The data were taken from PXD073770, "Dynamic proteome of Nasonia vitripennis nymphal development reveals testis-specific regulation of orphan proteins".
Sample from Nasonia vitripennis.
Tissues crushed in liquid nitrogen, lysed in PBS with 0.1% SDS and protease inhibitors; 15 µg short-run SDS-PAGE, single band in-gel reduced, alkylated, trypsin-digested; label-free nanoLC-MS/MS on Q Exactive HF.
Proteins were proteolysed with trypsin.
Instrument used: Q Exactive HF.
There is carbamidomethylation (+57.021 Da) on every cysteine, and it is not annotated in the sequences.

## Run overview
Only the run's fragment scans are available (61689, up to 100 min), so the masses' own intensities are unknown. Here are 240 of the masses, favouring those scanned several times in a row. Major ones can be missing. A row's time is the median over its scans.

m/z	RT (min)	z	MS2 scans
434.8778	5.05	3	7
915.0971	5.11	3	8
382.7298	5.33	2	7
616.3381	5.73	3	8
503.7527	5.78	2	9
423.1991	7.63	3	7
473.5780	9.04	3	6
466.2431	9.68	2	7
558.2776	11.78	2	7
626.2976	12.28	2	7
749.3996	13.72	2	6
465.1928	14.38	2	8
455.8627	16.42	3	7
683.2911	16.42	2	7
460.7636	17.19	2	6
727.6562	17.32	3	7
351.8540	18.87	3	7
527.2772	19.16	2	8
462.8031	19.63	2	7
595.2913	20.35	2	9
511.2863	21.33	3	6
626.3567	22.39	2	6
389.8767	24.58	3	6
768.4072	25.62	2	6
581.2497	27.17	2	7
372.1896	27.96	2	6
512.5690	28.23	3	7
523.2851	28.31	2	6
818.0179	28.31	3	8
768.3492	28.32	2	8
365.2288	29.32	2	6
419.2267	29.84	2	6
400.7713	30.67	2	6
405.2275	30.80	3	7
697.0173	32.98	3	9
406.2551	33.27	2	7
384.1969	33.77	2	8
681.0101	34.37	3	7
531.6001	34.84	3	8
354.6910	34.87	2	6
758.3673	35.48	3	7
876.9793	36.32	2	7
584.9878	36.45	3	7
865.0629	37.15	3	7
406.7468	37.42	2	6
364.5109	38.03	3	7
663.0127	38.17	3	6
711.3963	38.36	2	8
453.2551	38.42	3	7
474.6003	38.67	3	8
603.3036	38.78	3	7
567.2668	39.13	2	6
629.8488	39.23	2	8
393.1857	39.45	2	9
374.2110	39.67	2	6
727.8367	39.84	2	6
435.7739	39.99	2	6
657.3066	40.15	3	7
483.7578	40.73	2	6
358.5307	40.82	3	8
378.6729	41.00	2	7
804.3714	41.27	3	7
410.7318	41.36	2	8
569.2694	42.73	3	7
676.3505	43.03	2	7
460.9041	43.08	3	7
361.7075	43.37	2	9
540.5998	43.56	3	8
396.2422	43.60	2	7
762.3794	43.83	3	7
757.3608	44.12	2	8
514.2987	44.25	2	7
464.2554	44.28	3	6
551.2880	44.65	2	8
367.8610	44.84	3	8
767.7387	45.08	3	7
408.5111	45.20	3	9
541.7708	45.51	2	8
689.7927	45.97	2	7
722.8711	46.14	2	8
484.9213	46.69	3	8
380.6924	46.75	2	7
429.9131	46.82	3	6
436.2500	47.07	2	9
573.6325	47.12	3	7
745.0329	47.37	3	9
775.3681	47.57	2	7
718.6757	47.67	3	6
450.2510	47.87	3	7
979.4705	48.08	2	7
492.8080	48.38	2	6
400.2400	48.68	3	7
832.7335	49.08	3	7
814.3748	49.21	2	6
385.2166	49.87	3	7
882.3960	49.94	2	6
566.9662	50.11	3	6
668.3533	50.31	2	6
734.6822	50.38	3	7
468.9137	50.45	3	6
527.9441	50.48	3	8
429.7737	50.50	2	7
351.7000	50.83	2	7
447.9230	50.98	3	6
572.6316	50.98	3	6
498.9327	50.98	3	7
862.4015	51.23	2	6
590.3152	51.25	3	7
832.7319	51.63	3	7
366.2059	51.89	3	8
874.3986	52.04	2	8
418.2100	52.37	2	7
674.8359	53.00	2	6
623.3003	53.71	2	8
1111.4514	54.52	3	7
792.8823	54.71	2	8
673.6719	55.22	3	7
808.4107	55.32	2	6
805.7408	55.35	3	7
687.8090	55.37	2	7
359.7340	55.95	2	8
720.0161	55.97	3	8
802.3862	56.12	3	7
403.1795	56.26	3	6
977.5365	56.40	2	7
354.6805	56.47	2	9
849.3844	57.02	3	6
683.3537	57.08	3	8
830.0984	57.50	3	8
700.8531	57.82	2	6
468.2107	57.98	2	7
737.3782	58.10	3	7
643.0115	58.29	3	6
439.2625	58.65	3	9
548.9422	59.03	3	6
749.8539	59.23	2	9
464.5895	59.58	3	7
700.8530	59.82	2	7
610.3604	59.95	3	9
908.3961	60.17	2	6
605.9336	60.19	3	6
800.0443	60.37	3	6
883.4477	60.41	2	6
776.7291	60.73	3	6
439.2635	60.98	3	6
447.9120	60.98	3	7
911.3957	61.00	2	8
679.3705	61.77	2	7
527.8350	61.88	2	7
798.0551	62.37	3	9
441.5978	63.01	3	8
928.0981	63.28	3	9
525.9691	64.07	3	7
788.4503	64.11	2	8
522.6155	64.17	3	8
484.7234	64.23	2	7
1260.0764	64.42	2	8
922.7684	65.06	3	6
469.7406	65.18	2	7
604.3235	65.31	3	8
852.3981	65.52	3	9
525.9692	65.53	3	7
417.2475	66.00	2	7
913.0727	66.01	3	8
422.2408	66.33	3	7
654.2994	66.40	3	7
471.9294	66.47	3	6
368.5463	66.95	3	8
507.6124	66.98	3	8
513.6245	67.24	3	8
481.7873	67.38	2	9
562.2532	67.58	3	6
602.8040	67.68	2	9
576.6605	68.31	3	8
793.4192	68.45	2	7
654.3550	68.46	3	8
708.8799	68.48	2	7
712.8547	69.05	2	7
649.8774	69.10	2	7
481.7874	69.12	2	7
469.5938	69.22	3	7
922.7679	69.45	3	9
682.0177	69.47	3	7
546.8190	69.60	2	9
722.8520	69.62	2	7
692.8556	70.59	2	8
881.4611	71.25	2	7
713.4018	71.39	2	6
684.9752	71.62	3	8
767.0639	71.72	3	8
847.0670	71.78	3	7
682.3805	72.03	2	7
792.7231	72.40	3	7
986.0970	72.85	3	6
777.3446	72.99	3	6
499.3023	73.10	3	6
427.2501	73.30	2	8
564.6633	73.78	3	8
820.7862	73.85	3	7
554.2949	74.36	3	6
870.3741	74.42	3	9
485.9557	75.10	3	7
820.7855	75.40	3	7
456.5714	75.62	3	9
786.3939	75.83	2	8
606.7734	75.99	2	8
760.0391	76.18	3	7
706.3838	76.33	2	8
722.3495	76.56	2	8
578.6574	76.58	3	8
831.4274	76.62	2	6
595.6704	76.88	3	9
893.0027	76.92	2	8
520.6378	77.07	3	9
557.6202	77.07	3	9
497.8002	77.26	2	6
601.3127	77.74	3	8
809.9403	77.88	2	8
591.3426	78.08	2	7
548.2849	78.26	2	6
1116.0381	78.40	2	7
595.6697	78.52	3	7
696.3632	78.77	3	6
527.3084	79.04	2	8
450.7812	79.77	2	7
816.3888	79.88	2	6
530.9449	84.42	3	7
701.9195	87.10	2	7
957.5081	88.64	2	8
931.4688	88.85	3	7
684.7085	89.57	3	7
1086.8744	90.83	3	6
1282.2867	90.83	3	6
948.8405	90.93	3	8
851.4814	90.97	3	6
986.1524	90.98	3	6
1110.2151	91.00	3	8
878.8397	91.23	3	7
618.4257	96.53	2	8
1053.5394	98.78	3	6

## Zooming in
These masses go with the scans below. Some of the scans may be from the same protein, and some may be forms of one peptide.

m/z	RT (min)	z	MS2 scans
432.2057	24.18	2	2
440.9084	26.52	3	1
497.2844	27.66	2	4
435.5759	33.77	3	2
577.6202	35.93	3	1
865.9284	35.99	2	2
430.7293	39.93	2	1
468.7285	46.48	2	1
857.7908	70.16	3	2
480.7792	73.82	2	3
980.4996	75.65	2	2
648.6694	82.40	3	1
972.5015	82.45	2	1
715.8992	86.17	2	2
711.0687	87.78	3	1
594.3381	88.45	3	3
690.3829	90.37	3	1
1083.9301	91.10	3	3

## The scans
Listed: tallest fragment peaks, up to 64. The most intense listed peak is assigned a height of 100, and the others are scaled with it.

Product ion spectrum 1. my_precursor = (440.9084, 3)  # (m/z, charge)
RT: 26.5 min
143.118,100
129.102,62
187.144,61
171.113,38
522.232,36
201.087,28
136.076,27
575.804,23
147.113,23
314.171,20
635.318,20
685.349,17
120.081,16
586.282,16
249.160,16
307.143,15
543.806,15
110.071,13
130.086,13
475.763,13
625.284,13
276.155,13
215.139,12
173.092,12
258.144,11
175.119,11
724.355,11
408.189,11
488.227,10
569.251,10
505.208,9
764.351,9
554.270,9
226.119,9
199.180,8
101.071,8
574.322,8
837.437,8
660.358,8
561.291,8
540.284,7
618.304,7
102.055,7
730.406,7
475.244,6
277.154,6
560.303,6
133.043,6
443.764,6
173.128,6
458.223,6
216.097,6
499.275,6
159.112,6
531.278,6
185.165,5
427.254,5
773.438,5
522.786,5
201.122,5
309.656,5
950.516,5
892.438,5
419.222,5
Top hit: AVAELLVHHGM[Oxidation]K
ID confidence: almost certain, 99%
Protein: Uncharacterized protein (100121819, A0A7M6W5T7)
Explained peaks:
143.118,100 a2
129.102,62 y1-H2O
187.144,61 unassigned
171.113,38 b2
522.232,36 unassigned
201.087,28 unassigned
136.076,27 unassigned
575.804,23 y10^2
147.113,23 y1
314.171,20 AEL internal
635.318,20 unassigned
685.349,17 unassigned
120.081,16 unassigned
586.282,16 unassigned
249.160,16 unassigned
307.143,15 unassigned
543.806,15 y10-CH4SO^2
110.071,13 imm H
130.086,13 y1-NH3
475.763,13 y8^2
625.284,13 y5
276.155,13 unassigned
215.139,12 unassigned
173.092,12 unassigned
258.144,11 unassigned
175.119,11 unassigned
724.355,11 y6
408.189,11 unassigned
488.227,10 y4
569.251,10 unassigned
505.208,9 unassigned
764.351,9 unassigned
554.270,9 unassigned
226.119,9 unassigned
199.180,8 unassigned
101.071,8 unassigned
574.322,8 unassigned
837.437,8 y7
660.358,8 y6-CH4SO
561.291,8 y5-CH4SO
540.284,7 y9^2
618.304,7 unassigned
102.055,7 imm E
730.406,7 unassigned
475.244,6 unassigned
277.154,6 unassigned
560.303,6 unassigned
133.043,6 unassigned
443.764,6 y8-CH4SO^2
173.128,6 unassigned
458.223,6 unassigned
216.097,6 unassigned
499.275,6 unassigned
159.112,6 unassigned
531.278,6 y9-H2O^2
185.165,5 unassigned
427.254,5 AELL internal
773.438,5 y7-CH4SO
522.786,5 unassigned
201.122,5 unassigned
309.656,5 unassigned
950.516,5 y8
892.438,5 unassigned
419.222,5 y7^2
Probable second peptide in the scan: DKVDQVINTCK, 3+, precursor 440.56. Ions: 307.143 y2, 408.189 y3, 458.223 b4, 522.232 y4, 586.282 b5, 635.318 y5, 685.349 b6

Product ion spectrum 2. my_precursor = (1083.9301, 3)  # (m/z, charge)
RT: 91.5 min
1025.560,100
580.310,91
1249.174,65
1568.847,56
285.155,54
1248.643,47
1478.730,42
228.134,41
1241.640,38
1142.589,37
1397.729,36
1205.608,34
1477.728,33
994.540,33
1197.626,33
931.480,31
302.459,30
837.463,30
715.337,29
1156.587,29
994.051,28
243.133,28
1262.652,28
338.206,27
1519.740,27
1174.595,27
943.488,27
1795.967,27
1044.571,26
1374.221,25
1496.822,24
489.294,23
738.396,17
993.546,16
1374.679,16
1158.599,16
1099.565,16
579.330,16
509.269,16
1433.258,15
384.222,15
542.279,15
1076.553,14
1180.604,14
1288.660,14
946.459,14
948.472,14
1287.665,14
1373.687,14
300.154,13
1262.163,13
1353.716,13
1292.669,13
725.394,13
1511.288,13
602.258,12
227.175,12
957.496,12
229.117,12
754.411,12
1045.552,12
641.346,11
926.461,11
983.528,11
Top hit: NLGVVEILVNCAAVNLPALIVEGGVEDWRK selected as M+2
ID confidence: less likely, 35%
Not ruled out: NLGVVEILVN[Deamidated]CAAVNLPALIVEGGVEDWRK selected as M+1 (less likely, 35%); NLGVVEILVNCAAVN[Deamidated]LPALIVEGGVEDWRK selected as M+1 (less likely, 20%)
Protein: Uncharacterized protein (100121819, A0A7M6W5T7)
Explained peaks, assuming the first:
1025.560,100 unassigned
580.310,91 unassigned
1249.174,65 unassigned
1568.847,56 y14
285.155,54 b3
1248.643,47 unassigned
1478.730,42 unassigned
228.134,41 b2
1241.640,38 unassigned
1142.589,37 unassigned
1397.729,36 unassigned
1205.608,34 y22^2
1477.728,33 unassigned
994.540,33 unassigned
1197.626,33 unassigned
931.480,31 unassigned
302.459,30 unassigned
837.463,30 unassigned
715.337,29 unassigned
1156.587,29 y10-H2O
994.051,28 unassigned
243.133,28 unassigned
1262.652,28 unassigned
338.206,27 unassigned
1519.740,27 unassigned
1174.595,27 y10
943.488,27 unassigned
1795.967,27 y16
1044.571,26 unassigned
1374.221,25 y25-H2O^2
1496.822,24 unassigned
489.294,23 y3
738.396,17 unassigned
993.546,16 unassigned
1374.679,16 unassigned
1158.599,16 unassigned
1099.565,16 unassigned
579.330,16 unassigned
509.269,16 unassigned
1433.258,15 unassigned
384.222,15 b4
542.279,15 unassigned
1076.553,14 unassigned
1180.604,14 unassigned
1288.660,14 y11 isotope
946.459,14 y8
948.472,14 unassigned
1287.665,14 y11
1373.687,14 unassigned
300.154,13 unassigned
1262.163,13 y23^2
1353.716,13 b13
1292.669,13 unassigned
725.394,13 unassigned
1511.288,13 unassigned
602.258,12 unassigned
227.175,12 unassigned
957.496,12 unassigned
229.117,12 unassigned
754.411,12 unassigned
1045.552,12 unassigned
641.346,11 unassigned
926.461,11 unassigned
983.528,11 y18^2

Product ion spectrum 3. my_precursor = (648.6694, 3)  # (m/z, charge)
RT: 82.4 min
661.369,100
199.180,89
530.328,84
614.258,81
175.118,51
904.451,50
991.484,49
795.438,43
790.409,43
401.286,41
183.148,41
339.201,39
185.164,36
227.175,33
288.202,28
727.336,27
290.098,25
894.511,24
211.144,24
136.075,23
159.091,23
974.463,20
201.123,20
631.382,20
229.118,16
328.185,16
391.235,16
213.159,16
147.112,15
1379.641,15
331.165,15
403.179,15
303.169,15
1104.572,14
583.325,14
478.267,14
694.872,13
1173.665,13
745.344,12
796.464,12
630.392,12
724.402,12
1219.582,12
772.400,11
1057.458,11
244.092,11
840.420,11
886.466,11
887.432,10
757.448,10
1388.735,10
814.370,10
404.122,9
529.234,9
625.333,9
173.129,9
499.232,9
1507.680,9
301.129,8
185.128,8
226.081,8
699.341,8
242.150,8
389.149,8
Top hit: LIPIQCDLSNEMEIIR
ID confidence: almost certain, 99%
Protein: Uncharacterized protein (100121819, A0A7M6W5T7)
Explained peaks:
661.369,100 y5
199.180,89 a2
530.328,84 y4
614.258,81 PIQCD internal
175.118,51 y1
904.451,50 y7
991.484,49 y8
795.438,43 unassigned
790.409,43 y6
401.286,41 y3
183.148,41 IP-CO internal
339.201,39 PIQ internal
185.164,36 unassigned
227.175,33 b2
288.202,28 y2
727.336,27 unassigned
290.098,25 unassigned
894.511,24 unassigned
211.144,24 IP internal
136.075,23 unassigned
159.091,23 unassigned
974.463,20 y8-NH3
201.123,20 LS internal
631.382,20 unassigned
229.118,16 DL internal
328.185,16 unassigned
391.235,16 unassigned
213.159,16 unassigned
147.112,15 unassigned
1379.641,15 unassigned
331.165,15 unassigned
403.179,15 unassigned
303.169,15 unassigned
1104.572,14 y9
583.325,14 unassigned
478.267,14 unassigned
694.872,13 unassigned
1173.665,13 unassigned
745.344,12 y12-H2O^2
796.464,12 unassigned
630.392,12 unassigned
724.402,12 unassigned
1219.582,12 unassigned
772.400,11 y6-H2O
1057.458,11 unassigned
244.092,11 NE internal
840.420,11 b7
886.466,11 unassigned
887.432,10 y7-NH3
757.448,10 unassigned
1388.735,10 unassigned
814.370,10 unassigned
404.122,9 QCD internal
529.234,9 unassigned
625.333,9 unassigned
173.129,9 LS-CO internal
499.232,9 PIQC internal
1507.680,9 y12
301.129,8 unassigned
185.128,8 unassigned
226.081,8 NE-H2O internal
699.341,8 unassigned
242.150,8 IQ internal
389.149,8 CDL internal

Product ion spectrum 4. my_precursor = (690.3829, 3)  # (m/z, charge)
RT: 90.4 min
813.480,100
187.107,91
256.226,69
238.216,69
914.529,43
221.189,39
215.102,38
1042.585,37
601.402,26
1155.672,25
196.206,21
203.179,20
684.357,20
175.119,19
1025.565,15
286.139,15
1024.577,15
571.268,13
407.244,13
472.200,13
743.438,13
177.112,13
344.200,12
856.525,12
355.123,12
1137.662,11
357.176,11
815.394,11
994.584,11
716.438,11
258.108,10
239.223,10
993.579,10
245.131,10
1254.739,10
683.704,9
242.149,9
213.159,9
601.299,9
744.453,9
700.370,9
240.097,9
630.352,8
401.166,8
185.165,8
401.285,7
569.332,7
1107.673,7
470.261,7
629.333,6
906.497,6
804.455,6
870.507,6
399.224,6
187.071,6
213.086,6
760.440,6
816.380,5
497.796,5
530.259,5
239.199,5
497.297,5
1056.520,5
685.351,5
Top hit: DVADAVLMVIQTPDTVLIR
ID confidence: almost certain, 99%
Protein: Uncharacterized protein (100121819, A0A7M6W5T7)
Explained peaks:
813.480,100 y7
187.107,91 a2
256.226,69 unassigned
238.216,69 unassigned
914.529,43 y8
221.189,39 unassigned
215.102,38 b2
1042.585,37 y9
601.402,26 y5
1155.672,25 y10
196.206,21 unassigned
203.179,20 unassigned
684.357,20 b7
175.119,19 y1
1025.565,15 y9-NH3
286.139,15 b3
1024.577,15 y9-H2O
571.268,13 b6
407.244,13 y7^2
472.200,13 b5
743.438,13 unassigned
177.112,13 unassigned
344.200,12 VLM internal
856.525,12 unassigned
355.123,12 unassigned
1137.662,11 y10-H2O
357.176,11 VADA internal
815.394,11 b8
994.584,11 unassigned
716.438,11 unassigned
258.108,10 ADA internal
239.223,10 unassigned
993.579,10 unassigned
245.131,10 LM internal
1254.739,10 y11
683.704,9 unassigned
242.149,9 IQ internal
213.159,9 VL internal
601.299,9 unassigned
744.453,9 unassigned
700.370,9 unassigned
240.097,9 unassigned
630.352,8 unassigned
401.166,8 b4
185.165,8 VL-CO internal
401.285,7 y3
569.332,7 y10-H2O^2
1107.673,7 unassigned
470.261,7 unassigned
629.333,6 unassigned
906.497,6 unassigned
804.455,6 unassigned
870.507,6 unassigned
399.224,6 DAVL internal
187.071,6 AD internal
213.086,6 PD internal
760.440,6 unassigned
816.380,5 unassigned
497.796,5 unassigned
530.259,5 unassigned
239.199,5 unassigned
497.297,5 unassigned
1056.520,5 unassigned
685.351,5 unassigned
Probable second peptide in the scan: QQDAQEFILHLINILDR, 3+, precursor 689.37. Ions: 630.352 y5, 743.438 y6, 856.525 y7, 993.579 y8

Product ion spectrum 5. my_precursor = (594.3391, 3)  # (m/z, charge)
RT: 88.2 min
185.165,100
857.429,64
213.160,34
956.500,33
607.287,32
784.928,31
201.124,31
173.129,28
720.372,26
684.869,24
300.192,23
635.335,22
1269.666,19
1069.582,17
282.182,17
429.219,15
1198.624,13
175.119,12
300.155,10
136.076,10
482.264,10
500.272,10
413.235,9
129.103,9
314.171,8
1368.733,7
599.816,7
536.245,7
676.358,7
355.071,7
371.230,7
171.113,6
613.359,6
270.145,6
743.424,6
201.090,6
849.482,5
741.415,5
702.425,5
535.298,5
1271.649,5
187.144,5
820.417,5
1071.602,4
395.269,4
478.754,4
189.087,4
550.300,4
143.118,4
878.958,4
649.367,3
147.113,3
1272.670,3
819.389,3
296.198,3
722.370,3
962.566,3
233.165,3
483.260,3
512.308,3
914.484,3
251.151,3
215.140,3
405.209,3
Top hit: VISIVAELVHIAMTER
ID confidence: almost certain, 99%
Protein: Uncharacterized protein (100121819, A0A7M6W5T7)
Explained peaks:
185.165,100 a2
857.429,64 y7
213.160,34 b2
956.500,33 y8
607.287,32 y5
784.928,31 y14^2
201.124,31 IS internal
173.129,28 IS-CO internal
720.372,26 y6
684.869,24 y12^2
300.192,23 b3
635.335,22 y11^2
1269.666,19 y11
1069.582,17 y9
282.182,17 b3-H2O
429.219,15 y7^2
1198.624,13 y10
175.119,12 y1
300.155,10 VAE internal
136.076,10 unassigned
482.264,10 unassigned
500.272,10 unassigned
413.235,9 unassigned
129.103,9 unassigned
314.171,8 AEL internal
1368.733,7 y12
599.816,7 y10^2
536.245,7 y4
676.358,7 y12-NH3^2
355.071,7 unassigned
371.230,7 SIVA internal
171.113,6 VA internal
613.359,6 unassigned
270.145,6 unassigned
743.424,6 unassigned
201.090,6 unassigned
849.482,5 unassigned
741.415,5 y13^2
702.425,5 unassigned
535.298,5 y9^2
1271.649,5 unassigned
187.144,5 unassigned
820.417,5 unassigned
1071.602,4 unassigned
395.269,4 b4-H2O
478.754,4 y8^2
189.087,4 unassigned
550.300,4 unassigned
143.118,4 VA-CO internal
878.958,4 unassigned
649.367,3 unassigned
147.113,3 unassigned
1272.670,3 unassigned
819.389,3 unassigned
296.198,3 unassigned
722.370,3 unassigned
962.566,3 unassigned
233.165,3 unassigned
483.260,3 unassigned
512.308,3 unassigned
914.484,3 unassigned
251.151,3 HI internal
215.140,3 unassigned
405.209,3 y3

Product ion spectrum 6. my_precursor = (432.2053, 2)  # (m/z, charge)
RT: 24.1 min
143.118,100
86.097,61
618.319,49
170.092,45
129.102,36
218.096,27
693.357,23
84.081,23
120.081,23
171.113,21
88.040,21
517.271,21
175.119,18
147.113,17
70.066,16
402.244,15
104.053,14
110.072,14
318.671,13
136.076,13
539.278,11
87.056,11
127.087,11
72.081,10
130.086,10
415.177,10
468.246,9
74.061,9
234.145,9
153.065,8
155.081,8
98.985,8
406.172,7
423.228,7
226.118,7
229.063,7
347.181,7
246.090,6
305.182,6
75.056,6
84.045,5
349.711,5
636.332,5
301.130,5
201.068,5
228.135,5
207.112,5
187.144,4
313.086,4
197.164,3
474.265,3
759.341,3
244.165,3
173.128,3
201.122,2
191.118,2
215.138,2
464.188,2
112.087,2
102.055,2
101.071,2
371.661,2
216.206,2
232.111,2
Top hit: NMTDNLR
ID confidence: highly likely, 95%
Protein: Uncharacterized protein (100121819, A0A7M6W5T7)
Explained peaks:
143.118,100 unassigned
86.097,61 imm L/I
618.319,49 y5
170.092,45 unassigned
129.102,36 unassigned
218.096,27 a2
693.357,23 unassigned
84.081,23 unassigned
120.081,23 unassigned
171.113,21 unassigned
88.040,21 imm D
517.271,21 y4
175.119,18 y1
147.113,17 unassigned
70.066,16 unassigned
402.244,15 y3
104.053,14 imm M
110.072,14 unassigned
318.671,13 unassigned
136.076,13 unassigned
539.278,11 unassigned
87.056,11 a1
127.087,11 unassigned
72.081,10 unassigned
130.086,10 unassigned
415.177,10 unassigned
468.246,9 unassigned
74.061,9 imm T
234.145,9 unassigned
153.065,8 unassigned
155.081,8 unassigned
98.985,8 unassigned
406.172,7 unassigned
423.228,7 unassigned
226.118,7 unassigned
229.063,7 b2-NH3
347.181,7 unassigned
246.090,6 b2
305.182,6 unassigned
75.056,6 unassigned
84.045,5 unassigned
349.711,5 unassigned
636.332,5 unassigned
301.130,5 unassigned
201.068,5 unassigned
228.135,5 unassigned
207.112,5 unassigned
187.144,4 unassigned
313.086,4 unassigned
197.164,3 unassigned
474.265,3 unassigned
759.341,3 unassigned
244.165,3 unassigned
173.128,3 unassigned
201.122,2 unassigned
191.118,2 unassigned
215.138,2 unassigned
464.188,2 unassigned
112.087,2 imm R-NH3
102.055,2 unassigned
101.071,2 unassigned
371.661,2 unassigned
216.206,2 unassigned
232.111,2 unassigned
Probable second peptide in the scan: GIGPAYASK, 2+, precursor 432.23. Ions: 147.113 y1, 171.113 b2, 228.135 b3, 234.145 y2, 305.182 y3, 468.246 y4, 539.278 y5, 636.332 y6, 693.357 y7

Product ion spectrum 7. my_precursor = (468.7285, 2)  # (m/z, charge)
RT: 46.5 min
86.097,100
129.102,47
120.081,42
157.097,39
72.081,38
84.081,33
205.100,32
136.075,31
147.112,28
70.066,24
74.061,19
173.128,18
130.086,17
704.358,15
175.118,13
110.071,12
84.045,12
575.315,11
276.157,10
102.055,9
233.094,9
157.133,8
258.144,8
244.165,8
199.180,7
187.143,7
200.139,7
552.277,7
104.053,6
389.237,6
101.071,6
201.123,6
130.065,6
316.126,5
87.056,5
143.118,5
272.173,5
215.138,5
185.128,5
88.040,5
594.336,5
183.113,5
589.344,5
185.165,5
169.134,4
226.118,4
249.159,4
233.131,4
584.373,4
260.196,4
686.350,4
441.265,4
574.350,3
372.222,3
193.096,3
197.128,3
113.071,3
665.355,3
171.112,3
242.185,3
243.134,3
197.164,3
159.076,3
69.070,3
Top hit: TMEWIEK
ID confidence: almost certain, 99%
Protein: Uncharacterized protein (100121819, A0A7M6W5T7)
Explained peaks:
86.097,100 imm L/I
129.102,47 y1-H2O
120.081,42 unassigned
157.097,39 unassigned
72.081,38 unassigned
84.081,33 imm K-NH3
205.100,32 a2
136.075,31 unassigned
147.112,28 y1
70.066,24 unassigned
74.061,19 a1
173.128,18 unassigned
130.086,17 y1-NH3
704.358,15 y5
175.118,13 unassigned
110.071,12 unassigned
84.045,12 imm E-H2O
575.315,11 y4
276.157,10 y2
102.055,9 imm E
233.094,9 b2
157.133,8 unassigned
258.144,8 y2-H2O
244.165,8 unassigned
199.180,7 unassigned
187.143,7 unassigned
200.139,7 unassigned
552.277,7 unassigned
104.053,6 imm M
389.237,6 y3
101.071,6 unassigned
201.123,6 unassigned
130.065,6 unassigned
316.126,5 unassigned
87.056,5 unassigned
143.118,5 unassigned
272.173,5 unassigned
215.138,5 unassigned
185.128,5 unassigned
88.040,5 unassigned
594.336,5 unassigned
183.113,5 unassigned
589.344,5 unassigned
185.165,5 unassigned
169.134,4 unassigned
226.118,4 unassigned
249.159,4 unassigned
233.131,4 unassigned
584.373,4 unassigned
260.196,4 unassigned
686.350,4 y5-H2O
441.265,4 unassigned
574.350,3 unassigned
372.222,3 unassigned
193.096,3 unassigned
197.128,3 unassigned
113.071,3 unassigned
665.355,3 unassigned
171.112,3 unassigned
242.185,3 unassigned
243.134,3 unassigned
197.164,3 unassigned
159.076,3 unassigned
69.070,3 unassigned

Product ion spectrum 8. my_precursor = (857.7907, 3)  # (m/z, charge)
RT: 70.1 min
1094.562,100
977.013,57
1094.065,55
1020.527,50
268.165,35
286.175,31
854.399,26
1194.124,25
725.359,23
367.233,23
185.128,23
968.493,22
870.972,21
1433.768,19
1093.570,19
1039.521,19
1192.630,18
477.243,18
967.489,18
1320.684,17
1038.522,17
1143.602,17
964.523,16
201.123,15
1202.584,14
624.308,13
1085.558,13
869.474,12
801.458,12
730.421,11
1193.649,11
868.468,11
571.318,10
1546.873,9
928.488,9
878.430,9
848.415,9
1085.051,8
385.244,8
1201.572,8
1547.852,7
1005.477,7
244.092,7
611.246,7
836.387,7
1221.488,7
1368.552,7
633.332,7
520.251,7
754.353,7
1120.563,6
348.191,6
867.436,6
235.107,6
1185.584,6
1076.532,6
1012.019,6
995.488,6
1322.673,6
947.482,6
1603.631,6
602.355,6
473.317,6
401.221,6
Top hit: AITVFSPDGHLLQVEYAQEAVRK
ID confidence: almost certain, 99%
Protein: Proteasome subunit alpha type (100116414, A0A7M7LJ13)
Explained peaks:
1094.562,100 y19^2 isotope
977.013,57 y17^2
1094.065,55 y19^2
1020.527,50 y18^2
268.165,35 b3-H2O
286.175,31 b3
854.399,26 unassigned
1194.124,25 y21^2
725.359,23 unassigned
367.233,23 b4-H2O
185.128,23 b2
968.493,22 y17-NH3^2
870.972,21 y15^2
1433.768,19 y12
1093.570,19 y9
1039.521,19 unassigned
1192.630,18 y10
477.243,18 unassigned
967.489,18 unassigned
1320.684,17 y11
1038.522,17 unassigned
1143.602,17 y20^2
964.523,16 y8
201.123,15 TV internal
1202.584,14 unassigned
624.308,13 unassigned
1085.558,13 b20^2
869.474,12 unassigned
801.458,12 y7
730.421,11 y6
1193.649,11 unassigned
868.468,11 unassigned
571.318,10 unassigned
1546.873,9 y13
928.488,9 y16^2
878.430,9 unassigned
848.415,9 unassigned
1085.051,8 y19-H2O^2
385.244,8 b4
1201.572,8 unassigned
1547.852,7 unassigned
1005.477,7 unassigned
244.092,7 unassigned
611.246,7 unassigned
836.387,7 unassigned
1221.488,7 unassigned
1368.552,7 unassigned
633.332,7 PDGHLL internal
520.251,7 PDGHL internal
754.353,7 unassigned
1120.563,6 unassigned
348.191,6 TVF internal
867.436,6 unassigned
235.107,6 FS internal
1185.584,6 unassigned
1076.532,6 y9-NH3
1012.019,6 y18-NH3^2
995.488,6 unassigned
1322.673,6 unassigned
947.482,6 y8-NH3
1603.631,6 unassigned
602.355,6 y5
473.317,6 y4
401.221,6 unassigned
Probable second peptide in the scan: GGEATRM[Oxidation]EENEFYAIETFGSTGR, 3+, precursor 856.72. Ions: 244.092 b3, 477.243 y5, 624.308 y6, 725.359 y7, 854.399 y8, 967.489 y9, 1038.522 y10

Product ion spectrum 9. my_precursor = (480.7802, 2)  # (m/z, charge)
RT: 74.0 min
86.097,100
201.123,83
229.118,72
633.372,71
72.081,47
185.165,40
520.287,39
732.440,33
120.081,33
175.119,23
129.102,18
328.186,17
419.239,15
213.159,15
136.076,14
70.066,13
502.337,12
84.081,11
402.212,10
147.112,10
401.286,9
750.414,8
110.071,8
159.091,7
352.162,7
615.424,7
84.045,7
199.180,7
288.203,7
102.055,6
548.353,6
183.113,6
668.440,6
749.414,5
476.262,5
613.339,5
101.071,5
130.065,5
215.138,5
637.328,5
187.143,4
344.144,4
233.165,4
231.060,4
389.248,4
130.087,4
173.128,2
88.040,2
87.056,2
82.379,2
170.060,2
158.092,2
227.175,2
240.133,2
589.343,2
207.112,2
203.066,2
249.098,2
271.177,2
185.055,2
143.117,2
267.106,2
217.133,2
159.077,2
Top hit: DLVITPFR
ID confidence: almost certain, 99%
Protein: Uncharacterized protein (100121819, A0A7M6W5T7)
Explained peaks:
86.097,100 imm L/I
201.123,83 a2
229.118,72 b2
633.372,71 y5
72.081,47 imm V
185.165,40 LV-CO internal
520.287,39 y4
732.440,33 y6
120.081,33 imm F
175.119,23 y1
129.102,18 unassigned
328.186,17 b3
419.239,15 y3
213.159,15 LV internal
136.076,14 unassigned
70.066,13 imm P
502.337,12 unassigned
84.081,11 unassigned
402.212,10 y3-NH3
147.112,10 unassigned
401.286,9 unassigned
750.414,8 unassigned
110.071,8 unassigned
159.091,7 unassigned
352.162,7 unassigned
615.424,7 unassigned
84.045,7 unassigned
199.180,7 unassigned
288.203,7 unassigned
102.055,6 unassigned
548.353,6 unassigned
183.113,6 unassigned
668.440,6 unassigned
749.414,5 unassigned
476.262,5 unassigned
613.339,5 unassigned
101.071,5 unassigned
130.065,5 unassigned
215.138,5 IT internal
637.328,5 unassigned
187.143,4 IT-CO internal
344.144,4 unassigned
233.165,4 unassigned
231.060,4 unassigned
389.248,4 unassigned
130.087,4 unassigned
173.128,2 unassigned
88.040,2 a1
87.056,2 unassigned
82.379,2 unassigned
170.060,2 unassigned
158.092,2 y1-NH3
227.175,2 unassigned
240.133,2 unassigned
589.343,2 unassigned
207.112,2 unassigned
203.066,2 unassigned
249.098,2 unassigned
271.177,2 unassigned
185.055,2 unassigned
143.117,2 unassigned
267.106,2 unassigned
217.133,2 unassigned
159.077,2 unassigned

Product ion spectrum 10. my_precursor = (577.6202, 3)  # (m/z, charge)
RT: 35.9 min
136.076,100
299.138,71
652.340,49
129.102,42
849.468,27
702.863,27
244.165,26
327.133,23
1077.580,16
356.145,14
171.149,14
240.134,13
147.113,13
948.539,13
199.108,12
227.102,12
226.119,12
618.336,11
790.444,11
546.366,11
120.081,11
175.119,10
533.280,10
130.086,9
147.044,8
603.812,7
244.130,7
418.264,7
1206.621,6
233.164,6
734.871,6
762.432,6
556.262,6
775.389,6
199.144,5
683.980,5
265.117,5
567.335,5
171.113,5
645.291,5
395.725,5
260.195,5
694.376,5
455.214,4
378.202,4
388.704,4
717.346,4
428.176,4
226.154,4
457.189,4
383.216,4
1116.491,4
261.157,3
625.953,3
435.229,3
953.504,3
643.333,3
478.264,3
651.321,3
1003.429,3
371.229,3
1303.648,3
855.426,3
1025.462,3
Top hit: YYTPEEVSTDKGTIK
ID confidence: almost certain, 99%
Protein: Proteasome subunit alpha type (100116414, A0A7M7LJ13)
Explained peaks:
136.076,100 imm Y
299.138,71 a2
652.340,49 y12^2
129.102,42 y1-H2O
849.468,27 y8
702.863,27 y13^2
244.165,26 unassigned
327.133,23 b2
1077.580,16 y10
356.145,14 PEE internal
171.149,14 unassigned
240.134,13 unassigned
147.113,13 y1
948.539,13 y9
199.108,12 TP internal
227.102,12 PE internal
226.119,12 unassigned
618.336,11 unassigned
790.444,11 unassigned
546.366,11 y5
120.081,11 unassigned
175.119,10 unassigned
533.280,10 unassigned
130.086,9 y1-NH3
147.044,8 unassigned
603.812,7 y11^2
244.130,7 DK internal
418.264,7 y4
1206.621,6 y11
233.164,6 unassigned
734.871,6 unassigned
762.432,6 y7
556.262,6 unassigned
775.389,6 y14-H2O^2
199.144,5 unassigned
683.980,5 unassigned
265.117,5 YT internal
567.335,5 unassigned
171.113,5 TP-CO internal
645.291,5 unassigned
395.725,5 unassigned
260.195,5 y2
694.376,5 unassigned
455.214,4 PEEV internal
378.202,4 unassigned
388.704,4 unassigned
717.346,4 unassigned
428.176,4 b3
226.154,4 unassigned
457.189,4 unassigned
383.216,4 unassigned
1116.491,4 unassigned
261.157,3 unassigned
625.953,3 unassigned
435.229,3 y12^3
953.504,3 unassigned
643.333,3 y12-H2O^2
478.264,3 unassigned
651.321,3 unassigned
1003.429,3 unassigned
371.229,3 unassigned
1303.648,3 unassigned
855.426,3 unassigned
1025.462,3 unassigned

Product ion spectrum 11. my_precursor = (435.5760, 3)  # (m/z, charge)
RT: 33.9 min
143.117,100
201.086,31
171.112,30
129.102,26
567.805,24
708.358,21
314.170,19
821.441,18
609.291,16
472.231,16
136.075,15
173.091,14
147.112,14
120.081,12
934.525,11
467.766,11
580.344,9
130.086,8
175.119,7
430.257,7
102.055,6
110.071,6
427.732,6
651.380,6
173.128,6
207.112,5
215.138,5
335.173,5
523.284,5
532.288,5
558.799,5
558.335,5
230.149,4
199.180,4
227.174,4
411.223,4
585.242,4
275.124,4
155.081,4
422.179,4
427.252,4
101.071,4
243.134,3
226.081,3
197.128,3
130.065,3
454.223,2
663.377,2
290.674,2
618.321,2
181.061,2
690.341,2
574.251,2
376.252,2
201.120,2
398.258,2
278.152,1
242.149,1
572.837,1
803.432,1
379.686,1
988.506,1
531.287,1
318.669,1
Against scan 1, this peptide measures about 16.00 Da lighter. Recurring here: scan 1's b2 and y1. Shifted by that mass, divided by the ion's charge: scan 1's y4 to 472.231, y5 to 609.291, y6 to 708.358, y7 to 821.441, y7^2 to 411.223.
Top hit: AVAELLVHHGMK
ID confidence: almost certain, 99%
Protein: Uncharacterized protein (100121819, A0A7M6W5T7)
Explained peaks:
143.117,100 a2
201.086,31 AE internal
171.112,30 b2
129.102,26 y1-H2O
567.805,24 y10^2
708.358,21 y6
314.170,19 AEL internal
821.441,18 y7
609.291,16 y5
472.231,16 y4
136.075,15 unassigned
173.091,14 AE-CO internal
147.112,14 y1
120.081,12 unassigned
934.525,11 y8
467.766,11 y8^2
580.344,9 unassigned
130.086,8 y1-NH3
175.119,7 unassigned
430.257,7 unassigned
102.055,6 imm E
110.071,6 imm H
427.732,6 unassigned
651.380,6 unassigned
173.128,6 unassigned
207.112,5 unassigned
215.138,5 EL-CO internal
335.173,5 y3
523.284,5 y9-H2O^2
532.288,5 y9^2
558.799,5 y10-H2O^2
558.335,5 unassigned
230.149,4 unassigned
199.180,4 LL-CO internal
227.174,4 LL internal
411.223,4 y7^2
585.242,4 unassigned
275.124,4 HH internal
155.081,4 unassigned
422.179,4 unassigned
427.252,4 AELL internal
101.071,4 unassigned
243.134,3 EL internal
226.081,3 unassigned
197.128,3 unassigned
130.065,3 unassigned
454.223,2 y4-H2O
663.377,2 unassigned
290.674,2 unassigned
618.321,2 unassigned
181.061,2 unassigned
690.341,2 unassigned
574.251,2 unassigned
376.252,2 unassigned
201.120,2 unassigned
398.258,2 unassigned
278.152,1 y2
242.149,1 b3
572.837,1 unassigned
803.432,1 unassigned
379.686,1 unassigned
988.506,1 unassigned
531.287,1 unassigned
318.669,1 unassigned

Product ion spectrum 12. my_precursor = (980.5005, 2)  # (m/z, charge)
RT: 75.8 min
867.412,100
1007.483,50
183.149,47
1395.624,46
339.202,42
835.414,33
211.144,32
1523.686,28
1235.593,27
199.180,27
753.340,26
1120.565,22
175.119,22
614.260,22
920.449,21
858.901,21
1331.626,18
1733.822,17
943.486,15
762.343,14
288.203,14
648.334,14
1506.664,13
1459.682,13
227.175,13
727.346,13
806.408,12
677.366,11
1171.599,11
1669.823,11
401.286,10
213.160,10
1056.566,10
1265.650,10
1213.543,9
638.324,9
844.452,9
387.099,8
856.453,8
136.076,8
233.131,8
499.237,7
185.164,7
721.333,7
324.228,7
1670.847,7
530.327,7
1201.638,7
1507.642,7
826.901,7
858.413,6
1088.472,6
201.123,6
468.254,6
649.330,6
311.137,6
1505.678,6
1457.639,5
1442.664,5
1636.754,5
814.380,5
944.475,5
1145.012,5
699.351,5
Compared with scan 3, this peptide measures about 16.00 Da heavier. Shared peaks include that scan's b2, y1, y2, y3 and y4. Shifted by that mass: scan 3's y5 to 677.366, y6 to 806.408, y7 to 920.449, y8 to 1007.483, y9 to 1120.565.
Top hit: LIPIQCDLSNEM[Oxidation]EIIR
ID confidence: almost certain, 99%
Protein: Uncharacterized protein (100121819, A0A7M6W5T7)
Explained peaks:
867.412,100 y14^2
1007.483,50 y8
183.149,47 IP-CO internal
1395.624,46 y11
339.202,42 PIQ internal
835.414,33 y14-CH4SO^2
211.144,32 IP internal
1523.686,28 y12
1235.593,27 y10
199.180,27 a2
753.340,26 y12-H2O^2
1120.565,22 y9
175.119,22 y1
614.260,22 PIQCD internal
920.449,21 y7
858.901,21 y14-NH3^2
1331.626,18 y11-CH4SO
1733.822,17 y14
943.486,15 y8-CH4SO
762.343,14 y12^2
288.203,14 y2
648.334,14 unassigned
1506.664,13 y12-NH3
1459.682,13 y12-CH4SO
227.175,13 b2
727.346,13 PIQCDL internal
806.408,12 y6
677.366,11 y5
1171.599,11 y10-CH4SO
1669.823,11 y14-CH4SO
401.286,10 y3
213.160,10 unassigned
1056.566,10 y9-CH4SO
1265.650,10 unassigned
1213.543,9 unassigned
638.324,9 unassigned
844.452,9 unassigned
387.099,8 unassigned
856.453,8 y7-CH4SO
136.076,8 unassigned
233.131,8 unassigned
499.237,7 unassigned
185.164,7 unassigned
721.333,7 unassigned
324.228,7 b3
1670.847,7 unassigned
530.327,7 y4
1201.638,7 unassigned
1507.642,7 unassigned
826.901,7 unassigned
858.413,6 y14-H2O^2
1088.472,6 unassigned
201.123,6 LS internal
468.254,6 unassigned
649.330,6 unassigned
311.137,6 unassigned
1505.678,6 y12-H2O
1457.639,5 unassigned
1442.664,5 unassigned
1636.754,5 y13
814.380,5 unassigned
944.475,5 unassigned
1145.012,5 unassigned
699.351,5 unassigned

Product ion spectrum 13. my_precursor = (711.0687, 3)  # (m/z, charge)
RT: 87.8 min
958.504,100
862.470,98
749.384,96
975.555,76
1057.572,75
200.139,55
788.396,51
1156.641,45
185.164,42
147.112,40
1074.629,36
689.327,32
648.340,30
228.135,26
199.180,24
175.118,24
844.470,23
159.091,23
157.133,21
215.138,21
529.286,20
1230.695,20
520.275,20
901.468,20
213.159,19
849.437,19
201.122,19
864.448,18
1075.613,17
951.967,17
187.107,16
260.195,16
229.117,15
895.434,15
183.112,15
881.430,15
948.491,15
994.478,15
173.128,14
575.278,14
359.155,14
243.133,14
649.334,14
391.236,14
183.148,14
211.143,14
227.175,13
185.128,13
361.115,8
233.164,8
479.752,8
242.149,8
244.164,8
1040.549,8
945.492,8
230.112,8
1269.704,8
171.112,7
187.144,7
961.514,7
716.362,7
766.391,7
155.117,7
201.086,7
Top hit: KTMDVNVLGVVILTQEMLK
ID confidence: almost certain, 99%
Protein: Uncharacterized protein (100121819, A0A7M6W5T7)
Explained peaks:
958.504,100 b9
862.470,98 y7
749.384,96 y6
975.555,76 y8
1057.572,75 b10
200.139,55 unassigned
788.396,51 b7
1156.641,45 b11
185.164,42 VL-CO internal
147.112,40 y1
1074.629,36 y9
689.327,32 b6
648.340,30 y5
228.135,26 unassigned
199.180,24 IL-CO internal
175.118,24 unassigned
844.470,23 y7-H2O
159.091,23 unassigned
157.133,21 unassigned
215.138,21 LT internal
529.286,20 b10^2
1230.695,20 y11
520.275,20 y4
901.468,20 b8
213.159,19 VL internal
849.437,19 unassigned
201.122,19 unassigned
864.448,18 unassigned
1075.613,17 unassigned
951.967,17 unassigned
187.107,16 unassigned
260.195,16 y2
229.117,15 unassigned
895.434,15 unassigned
183.112,15 unassigned
881.430,15 unassigned
948.491,15 unassigned
994.478,15 unassigned
173.128,14 unassigned
575.278,14 b5
359.155,14 TQE internal
243.133,14 unassigned
649.334,14 unassigned
391.236,14 y3
183.148,14 unassigned
211.143,14 unassigned
227.175,13 IL internal
185.128,13 unassigned
361.115,8 unassigned
233.164,8 unassigned
479.752,8 b9^2
242.149,8 unassigned
244.164,8 unassigned
1040.549,8 b10-NH3
945.492,8 unassigned
230.112,8 TQ internal
1269.704,8 b12
171.112,7 LG internal
187.144,7 LT-CO internal
961.514,7 unassigned
716.362,7 unassigned
766.391,7 unassigned
155.117,7 unassigned
201.086,7 unassigned

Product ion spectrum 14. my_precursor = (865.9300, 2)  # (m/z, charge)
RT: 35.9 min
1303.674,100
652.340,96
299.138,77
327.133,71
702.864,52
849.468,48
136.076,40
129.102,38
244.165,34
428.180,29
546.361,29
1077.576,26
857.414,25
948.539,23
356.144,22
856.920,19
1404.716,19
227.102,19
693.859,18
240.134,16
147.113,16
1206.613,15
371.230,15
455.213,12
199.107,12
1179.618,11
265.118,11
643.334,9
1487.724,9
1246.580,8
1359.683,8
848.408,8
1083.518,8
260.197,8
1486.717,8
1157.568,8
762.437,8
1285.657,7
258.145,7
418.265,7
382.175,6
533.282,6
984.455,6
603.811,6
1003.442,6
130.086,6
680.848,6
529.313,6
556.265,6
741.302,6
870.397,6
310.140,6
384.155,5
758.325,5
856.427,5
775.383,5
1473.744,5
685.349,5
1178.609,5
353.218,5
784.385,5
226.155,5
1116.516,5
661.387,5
The same neutral mass as scan 10, at another charge and at about the same time. Recurring here: scan 10's y7, y8, y9, y10, y11, y11^2, y12^2 and y13^2.
Top hit: YYTPEEVSTDKGTIK
ID confidence: almost certain, 99%
Protein: Proteasome subunit alpha type (100116414, A0A7M7LJ13)
Explained peaks:
1303.674,100 y12
652.340,96 y12^2
299.138,77 a2
327.133,71 b2
702.864,52 y13^2
849.468,48 y8
136.076,40 imm Y
129.102,38 y1-H2O
244.165,34 unassigned
428.180,29 b3
546.361,29 y5
1077.576,26 y10
857.414,25 p-NH3^2
948.539,23 y9
356.144,22 PEE internal
856.920,19 p-H2O^2
1404.716,19 y13
227.102,19 PE internal
693.859,18 y13-H2O^2
240.134,16 unassigned
147.113,16 y1
1206.613,15 y11
371.230,15 unassigned
455.213,12 PEEV internal
199.107,12 TP internal
1179.618,11 unassigned
265.118,11 YT internal
643.334,9 y12-H2O^2
1487.724,9 unassigned
1246.580,8 unassigned
1359.683,8 unassigned
848.408,8 unassigned
1083.518,8 unassigned
260.197,8 y2
1486.717,8 unassigned
1157.568,8 unassigned
762.437,8 y7
1285.657,7 y12-H2O
258.145,7 unassigned
418.265,7 y4
382.175,6 unassigned
533.282,6 unassigned
984.455,6 unassigned
603.811,6 y11^2
1003.442,6 unassigned
130.086,6 y1-NH3
680.848,6 unassigned
529.313,6 unassigned
556.265,6 unassigned
741.302,6 unassigned
870.397,6 unassigned
310.140,6 unassigned
384.155,5 unassigned
758.325,5 unassigned
856.427,5 unassigned
775.383,5 y14-H2O^2
1473.744,5 unassigned
685.349,5 unassigned
1178.609,5 unassigned
353.218,5 unassigned
784.385,5 unassigned
226.155,5 unassigned
1116.516,5 unassigned
661.387,5 y6

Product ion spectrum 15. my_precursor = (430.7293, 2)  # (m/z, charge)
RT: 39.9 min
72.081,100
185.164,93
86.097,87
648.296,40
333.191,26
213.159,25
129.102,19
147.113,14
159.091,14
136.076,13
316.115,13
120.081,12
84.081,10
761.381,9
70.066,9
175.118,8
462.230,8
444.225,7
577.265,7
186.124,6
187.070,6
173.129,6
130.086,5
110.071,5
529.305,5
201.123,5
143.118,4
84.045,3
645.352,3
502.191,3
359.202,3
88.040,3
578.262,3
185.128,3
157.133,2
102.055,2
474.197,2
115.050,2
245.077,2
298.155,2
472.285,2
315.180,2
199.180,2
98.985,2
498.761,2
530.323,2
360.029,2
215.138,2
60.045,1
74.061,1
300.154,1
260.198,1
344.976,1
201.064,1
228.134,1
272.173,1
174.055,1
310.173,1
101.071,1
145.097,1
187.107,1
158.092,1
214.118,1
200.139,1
Top hit: VLADEWK
ID confidence: almost certain, 99%
Protein: Uncharacterized protein (100121819, A0A7M6W5T7)
Explained peaks:
72.081,100 imm V
185.164,93 a2
86.097,87 imm L/I
648.296,40 y5
333.191,26 y2
213.159,25 b2
129.102,19 y1-H2O
147.113,14 y1
159.091,14 imm W
136.076,13 unassigned
316.115,13 ADE internal
120.081,12 unassigned
84.081,10 imm K-NH3
761.381,9 y6
70.066,9 unassigned
175.118,8 unassigned
462.230,8 y3
444.225,7 y3-H2O
577.265,7 y4
186.124,6 unassigned
187.070,6 AD internal
173.129,6 unassigned
130.086,5 y1-NH3
110.071,5 unassigned
529.305,5 unassigned
201.123,5 unassigned
143.118,4 unassigned
84.045,3 imm E-H2O
645.352,3 unassigned
502.191,3 ADEW internal
359.202,3 unassigned
88.040,3 imm D
578.262,3 unassigned
185.128,3 LA internal
157.133,2 LA-CO internal
102.055,2 imm E
474.197,2 unassigned
115.050,2 unassigned
245.077,2 DE internal
298.155,2 unassigned
472.285,2 unassigned
315.180,2 y2-H2O
199.180,2 unassigned
98.985,2 unassigned
498.761,2 unassigned
530.323,2 unassigned
360.029,2 unassigned
215.138,2 unassigned
60.045,1 unassigned
74.061,1 unassigned
300.154,1 LAD internal
260.198,1 unassigned
344.976,1 unassigned
201.064,1 unassigned
228.134,1 unassigned
272.173,1 unassigned
174.055,1 unassigned
310.173,1 unassigned
101.071,1 unassigned
145.097,1 unassigned
187.107,1 unassigned
158.092,1 unassigned
214.118,1 unassigned
200.139,1 unassigned

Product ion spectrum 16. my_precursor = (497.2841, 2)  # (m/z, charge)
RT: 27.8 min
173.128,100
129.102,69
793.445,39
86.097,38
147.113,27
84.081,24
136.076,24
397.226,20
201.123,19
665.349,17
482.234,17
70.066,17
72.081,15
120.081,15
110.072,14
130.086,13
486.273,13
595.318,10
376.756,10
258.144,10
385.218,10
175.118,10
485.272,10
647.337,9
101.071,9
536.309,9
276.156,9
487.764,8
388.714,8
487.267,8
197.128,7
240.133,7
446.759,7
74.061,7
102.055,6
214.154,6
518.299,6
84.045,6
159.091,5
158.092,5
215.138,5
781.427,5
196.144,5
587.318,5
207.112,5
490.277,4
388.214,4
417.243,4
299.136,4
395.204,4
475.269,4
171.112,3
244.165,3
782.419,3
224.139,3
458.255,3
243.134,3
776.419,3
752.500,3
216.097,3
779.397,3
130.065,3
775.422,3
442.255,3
Top hit: TVKEFLEK
ID confidence: almost certain, 99%
Protein: Proteasome subunit alpha type (100116414, A0A7M7LJ13)
Explained peaks:
173.128,100 a2
129.102,69 y1-H2O
793.445,39 y6
86.097,38 imm L/I
147.113,27 y1
84.081,24 imm K-NH3
136.076,24 unassigned
397.226,20 y6^2
201.123,19 b2
665.349,17 y5
482.234,17 unassigned
70.066,17 unassigned
72.081,15 imm V
120.081,15 imm F
110.072,14 unassigned
130.086,13 y1-NH3
486.273,13 unassigned
595.318,10 unassigned
376.756,10 unassigned
258.144,10 y2-H2O
385.218,10 unassigned
175.118,10 unassigned
485.272,10 unassigned
647.337,9 y5-H2O
101.071,9 unassigned
536.309,9 y4
276.156,9 y2
487.764,8 unassigned
388.714,8 y6-NH3^2
487.267,8 unassigned
197.128,7 unassigned
240.133,7 unassigned
446.759,7 y7^2
74.061,7 a1
102.055,6 imm E
214.154,6 unassigned
518.299,6 y4-H2O
84.045,6 imm E-H2O
159.091,5 unassigned
158.092,5 unassigned
215.138,5 LE-CO internal
781.427,5 unassigned
196.144,5 unassigned
587.318,5 b5-H2O
207.112,5 unassigned
490.277,4 unassigned
388.214,4 unassigned
417.243,4 unassigned
299.136,4 unassigned
395.204,4 unassigned
475.269,4 unassigned
171.112,3 unassigned
244.165,3 unassigned
782.419,3 unassigned
224.139,3 unassigned
458.255,3 b4
243.134,3 LE internal
776.419,3 y6-NH3
752.500,3 unassigned
216.097,3 unassigned
779.397,3 unassigned
130.065,3 unassigned
775.422,3 unassigned
442.255,3 unassigned

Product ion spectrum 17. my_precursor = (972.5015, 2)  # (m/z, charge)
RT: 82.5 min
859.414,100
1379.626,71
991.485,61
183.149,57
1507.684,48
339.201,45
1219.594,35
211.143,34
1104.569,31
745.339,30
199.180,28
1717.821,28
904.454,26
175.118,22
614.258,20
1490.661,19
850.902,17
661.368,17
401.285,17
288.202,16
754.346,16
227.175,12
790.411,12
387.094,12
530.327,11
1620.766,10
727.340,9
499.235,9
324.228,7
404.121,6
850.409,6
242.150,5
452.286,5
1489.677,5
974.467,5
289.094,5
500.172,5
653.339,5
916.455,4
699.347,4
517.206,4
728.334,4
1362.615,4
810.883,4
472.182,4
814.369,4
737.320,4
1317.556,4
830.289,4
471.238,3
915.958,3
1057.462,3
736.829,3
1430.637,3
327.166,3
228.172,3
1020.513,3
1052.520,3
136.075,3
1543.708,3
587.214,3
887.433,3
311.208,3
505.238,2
The same neutral mass as scan 3, at another charge and at about the same time. The peaks in common include scan 3's y3, y4, y5, y6, y7, y8, y9 and y12.
Top hit: LIPIQCDLSNEMEIIR
ID confidence: almost certain, 99%
Protein: Uncharacterized protein (100121819, A0A7M6W5T7)
Explained peaks:
859.414,100 y14^2
1379.626,71 y11
991.485,61 y8
183.149,57 IP-CO internal
1507.684,48 y12
339.201,45 PIQ internal
1219.594,35 y10
211.143,34 IP internal
1104.569,31 y9
745.339,30 y12-H2O^2
199.180,28 a2
1717.821,28 y14
904.454,26 y7
175.118,22 y1
614.258,20 PIQCD internal
1490.661,19 y12-NH3
850.902,17 y14-NH3^2
661.368,17 y5
401.285,17 y3
288.202,16 y2
754.346,16 y12^2
227.175,12 b2
790.411,12 y6
387.094,12 unassigned
530.327,11 y4
1620.766,10 y13
727.340,9 PIQCDL internal
499.235,9 PIQC internal
324.228,7 b3
404.121,6 QCD internal
850.409,6 y14-H2O^2
242.150,5 IQ internal
452.286,5 IPIQ internal
1489.677,5 y12-H2O
974.467,5 y8-NH3
289.094,5 QC internal
500.172,5 unassigned
653.339,5 unassigned
916.455,4 y15^2 isotope
699.347,4 unassigned
517.206,4 IQCD internal
728.334,4 unassigned
1362.615,4 unassigned
810.883,4 y13^2
472.182,4 unassigned
814.369,4 unassigned
737.320,4 unassigned
1317.556,4 unassigned
830.289,4 unassigned
471.238,3 unassigned
915.958,3 y15^2
1057.462,3 unassigned
736.829,3 unassigned
1430.637,3 unassigned
327.166,3 unassigned
228.172,3 unassigned
1020.513,3 unassigned
1052.520,3 unassigned
136.075,3 unassigned
1543.708,3 b13
587.214,3 unassigned
887.433,3 y7-NH3
311.208,3 unassigned
505.238,2 unassigned

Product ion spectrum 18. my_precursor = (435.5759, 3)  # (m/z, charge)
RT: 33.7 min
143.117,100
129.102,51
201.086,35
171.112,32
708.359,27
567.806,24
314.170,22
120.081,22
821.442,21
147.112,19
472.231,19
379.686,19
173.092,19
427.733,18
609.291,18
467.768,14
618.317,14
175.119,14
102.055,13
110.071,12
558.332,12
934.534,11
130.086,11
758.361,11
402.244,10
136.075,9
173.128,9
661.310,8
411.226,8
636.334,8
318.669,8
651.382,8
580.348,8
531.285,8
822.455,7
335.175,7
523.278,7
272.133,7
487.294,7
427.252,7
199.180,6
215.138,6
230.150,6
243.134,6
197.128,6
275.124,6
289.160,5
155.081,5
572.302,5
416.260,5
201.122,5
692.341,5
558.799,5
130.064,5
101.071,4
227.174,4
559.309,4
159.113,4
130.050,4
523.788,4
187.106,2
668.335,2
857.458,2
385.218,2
The same precursor as scan 11 and at about the same time. The peaks in common include that scan's y4, y5, y6, y7, y7^2, y8, y8^2 and y10^2.
Top hit: AVAELLVHHGMK
ID confidence: almost certain, 99%
Protein: Uncharacterized protein (100121819, A0A7M6W5T7)
Explained peaks:
143.117,100 a2
129.102,51 y1-H2O
201.086,35 AE internal
171.112,32 b2
708.359,27 y6
567.806,24 y10^2
314.170,22 AEL internal
120.081,22 unassigned
821.442,21 y7
147.112,19 y1
472.231,19 y4
379.686,19 unassigned
173.092,19 AE-CO internal
427.733,18 unassigned
609.291,18 y5
467.768,14 y8^2
618.317,14 unassigned
175.119,14 unassigned
102.055,13 imm E
110.071,12 imm H
558.332,12 unassigned
934.534,11 y8
130.086,11 y1-NH3
758.361,11 unassigned
402.244,10 unassigned
136.075,9 unassigned
173.128,9 unassigned
661.310,8 unassigned
411.226,8 y7^2
636.334,8 unassigned
318.669,8 unassigned
651.382,8 unassigned
580.348,8 unassigned
531.285,8 unassigned
822.455,7 unassigned
335.175,7 y3
523.278,7 y9-H2O^2
272.133,7 unassigned
487.294,7 unassigned
427.252,7 AELL internal
199.180,6 LL-CO internal
215.138,6 EL-CO internal
230.150,6 unassigned
243.134,6 EL internal
197.128,6 unassigned
275.124,6 HH internal
289.160,5 unassigned
155.081,5 unassigned
572.302,5 unassigned
416.260,5 unassigned
201.122,5 unassigned
692.341,5 unassigned
558.799,5 y10-H2O^2
130.064,5 unassigned
101.071,4 unassigned
227.174,4 LL internal
559.309,4 unassigned
159.113,4 unassigned
130.050,4 unassigned
523.788,4 unassigned
187.106,2 unassigned
668.335,2 unassigned
857.458,2 unassigned
385.218,2 unassigned

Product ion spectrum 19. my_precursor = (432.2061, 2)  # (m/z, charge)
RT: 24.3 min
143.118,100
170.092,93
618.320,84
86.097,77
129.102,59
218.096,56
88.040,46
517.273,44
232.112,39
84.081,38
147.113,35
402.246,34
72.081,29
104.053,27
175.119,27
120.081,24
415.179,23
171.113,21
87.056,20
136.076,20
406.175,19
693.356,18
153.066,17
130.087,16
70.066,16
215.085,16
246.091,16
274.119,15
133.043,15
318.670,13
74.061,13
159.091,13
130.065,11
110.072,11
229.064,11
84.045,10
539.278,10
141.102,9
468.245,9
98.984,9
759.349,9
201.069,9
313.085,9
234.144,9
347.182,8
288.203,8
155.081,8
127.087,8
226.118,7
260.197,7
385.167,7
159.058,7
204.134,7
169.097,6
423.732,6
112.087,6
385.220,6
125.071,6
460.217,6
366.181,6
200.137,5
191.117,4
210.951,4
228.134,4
The same precursor as scan 6 and at about the same time. Recurring here: that scan's b2, y1, y3, y4 and y5.
Top hit: NMTDNLR
ID confidence: almost certain, 99%
Protein: Uncharacterized protein (100121819, A0A7M6W5T7)
Explained peaks:
143.118,100 unassigned
170.092,93 unassigned
618.320,84 y5
86.097,77 imm L/I
129.102,59 unassigned
218.096,56 a2
88.040,46 imm D
517.273,44 y4
232.112,39 unassigned
84.081,38 unassigned
147.113,35 unassigned
402.246,34 y3
72.081,29 unassigned
104.053,27 imm M
175.119,27 y1
120.081,24 unassigned
415.179,23 unassigned
171.113,21 unassigned
87.056,20 a1
136.076,20 unassigned
406.175,19 unassigned
693.356,18 unassigned
153.066,17 unassigned
130.087,16 unassigned
70.066,16 unassigned
215.085,16 unassigned
246.091,16 b2
274.119,15 unassigned
133.043,15 unassigned
318.670,13 unassigned
74.061,13 imm T
159.091,13 unassigned
130.065,11 unassigned
110.072,11 unassigned
229.064,11 b2-NH3
84.045,10 unassigned
539.278,10 unassigned
141.102,9 unassigned
468.245,9 unassigned
98.984,9 unassigned
759.349,9 unassigned
201.069,9 unassigned
313.085,9 unassigned
234.144,9 unassigned
347.182,8 unassigned
288.203,8 y2
155.081,8 unassigned
127.087,8 unassigned
226.118,7 unassigned
260.197,7 unassigned
385.167,7 unassigned
159.058,7 unassigned
204.134,7 unassigned
169.097,6 unassigned
423.732,6 unassigned
112.087,6 imm R-NH3
385.220,6 y3-NH3
125.071,6 unassigned
460.217,6 unassigned
366.181,6 y6-H2O^2
200.137,5 unassigned
191.117,4 unassigned
210.951,4 unassigned
228.134,4 unassigned
Probable second peptide in the scan: GIGPAYASK, 2+, precursor 432.23. Ions: 147.113 y1, 171.113 b2, 228.134 b3, 234.144 y2, 468.245 y4, 539.278 y5, 693.356 y7

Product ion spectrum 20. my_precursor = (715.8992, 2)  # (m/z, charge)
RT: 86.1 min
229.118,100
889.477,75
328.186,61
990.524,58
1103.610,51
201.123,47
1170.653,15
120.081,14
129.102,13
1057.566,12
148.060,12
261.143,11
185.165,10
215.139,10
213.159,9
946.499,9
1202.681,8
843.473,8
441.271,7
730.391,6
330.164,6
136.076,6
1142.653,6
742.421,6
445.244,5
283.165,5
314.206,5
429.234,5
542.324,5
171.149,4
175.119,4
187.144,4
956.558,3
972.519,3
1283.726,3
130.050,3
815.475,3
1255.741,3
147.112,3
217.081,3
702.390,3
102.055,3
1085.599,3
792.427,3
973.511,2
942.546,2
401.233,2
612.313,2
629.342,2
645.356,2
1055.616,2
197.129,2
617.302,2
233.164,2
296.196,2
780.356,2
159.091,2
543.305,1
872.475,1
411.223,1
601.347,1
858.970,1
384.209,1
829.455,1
Relative to scan 9, the neutral mass is about 470.24 Da heavier. Recurring here: scan 9's b2 and b3. Shifted by that mass: that scan's y1 to 645.356 (y5 here), y3 to 889.477 (y7 here), y4 to 990.524 (y8 here), y5 to 1103.610 (y9 here), y6 to 1202.681 (y10 here).
Top hit: DLVITPFRDIIE
ID confidence: almost certain, 99%
Protein: Uncharacterized protein (100121819, A0A7M6W5T7)
Explained peaks:
229.118,100 b2
889.477,75 y7
328.186,61 b3
990.524,58 y8
1103.610,51 y9
201.123,47 a2
1170.653,15 b10
120.081,14 imm F
129.102,13 unassigned
1057.566,12 b9
148.060,12 y1
261.143,11 y2
185.165,10 LV-CO internal
215.139,10 IT internal
213.159,9 LV internal
946.499,9 unassigned
1202.681,8 y10
843.473,8 unassigned
441.271,7 b4
730.391,6 unassigned
330.164,6 unassigned
136.076,6 unassigned
1142.653,6 a10
742.421,6 PFRDII internal
445.244,5 y7^2
283.165,5 unassigned
314.206,5 VIT internal
429.234,5 unassigned
542.324,5 b5
171.149,4 unassigned
175.119,4 unassigned
187.144,4 IT-CO internal
956.558,3 unassigned
972.519,3 y8-H2O
1283.726,3 b11
130.050,3 y1-H2O
815.475,3 unassigned
1255.741,3 a11
147.112,3 unassigned
217.081,3 unassigned
702.390,3 unassigned
102.055,3 imm E
1085.599,3 y9-H2O
792.427,3 y6
973.511,2 unassigned
942.546,2 b8
401.233,2 unassigned
612.313,2 unassigned
629.342,2 PFRDI internal
645.356,2 y5
1055.616,2 unassigned
197.129,2 IT-H2O internal
617.302,2 unassigned
233.164,2 unassigned
296.196,2 VIT-H2O internal
780.356,2 unassigned
159.091,2 unassigned
543.305,1 y9-H2O^2
872.475,1 unassigned
411.223,1 unassigned
601.347,1 unassigned
858.970,1 unassigned
384.209,1 unassigned
829.455,1 unassigned

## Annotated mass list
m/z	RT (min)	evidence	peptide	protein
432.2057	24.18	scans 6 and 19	NMTDNLR	Uncharacterized protein (A0A7M6W5T7)
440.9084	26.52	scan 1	AVAELLVHHGM[Oxidation]K	Uncharacterized protein (A0A7M6W5T7)
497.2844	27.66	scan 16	TVKEFLEK	Proteasome subunit alpha type (A0A7M7LJ13)
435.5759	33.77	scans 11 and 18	AVAELLVHHGMK	Uncharacterized protein (A0A7M6W5T7)
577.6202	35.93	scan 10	YYTPEEVSTDKGTIK	Proteasome subunit alpha type (A0A7M7LJ13)
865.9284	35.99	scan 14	YYTPEEVSTDKGTIK	Proteasome subunit alpha type (A0A7M7LJ13)
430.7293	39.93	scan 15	VLADEWK	Uncharacterized protein (A0A7M6W5T7)
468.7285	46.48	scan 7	TMEWIEK	Uncharacterized protein (A0A7M6W5T7)
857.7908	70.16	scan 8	AITVFSPDGHLLQVEYAQEAVRK	Proteasome subunit alpha type (A0A7M7LJ13)
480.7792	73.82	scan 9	DLVITPFR	Uncharacterized protein (A0A7M6W5T7)
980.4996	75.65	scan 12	LIPIQCDLSNEM[Oxidation]EIIR	Uncharacterized protein (A0A7M6W5T7)
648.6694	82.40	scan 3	LIPIQCDLSNEMEIIR	Uncharacterized protein (A0A7M6W5T7)
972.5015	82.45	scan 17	LIPIQCDLSNEMEIIR	Uncharacterized protein (A0A7M6W5T7)
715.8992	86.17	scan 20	DLVITPFRDIIE	Uncharacterized protein (A0A7M6W5T7)
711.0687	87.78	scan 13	KTMDVNVLGVVILTQEMLK	Uncharacterized protein (A0A7M6W5T7)
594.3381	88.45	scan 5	VISIVAELVHIAMTER	Uncharacterized protein (A0A7M6W5T7)
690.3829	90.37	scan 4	DVADAVLMVIQTPDTVLIR	Uncharacterized protein (A0A7M6W5T7)
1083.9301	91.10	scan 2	NLGVVEILVNCAAVNLPALIVEGGVEDWRK selected as M+2 (uncertain)	Uncharacterized protein (A0A7M6W5T7)

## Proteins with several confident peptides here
- Scans 1, 2, 3, 4, 5, 6, 7, 9, 11, 12, 13, 15, 17, 18, 19 and 20: 11 peptides of Uncharacterized protein (100121819, A0A7M6W5T7). These scans cover residues 21-32, 45-51, 57-127, 170-176, 188-203 and 217-247 of its 247 residues.
- Scans 8, 10, 14 and 16: 3 peptides of Proteasome subunit alpha type (100116414, A0A7M7LJ13). These scans cover residues 7-29 and 168-190 of its 248 residues.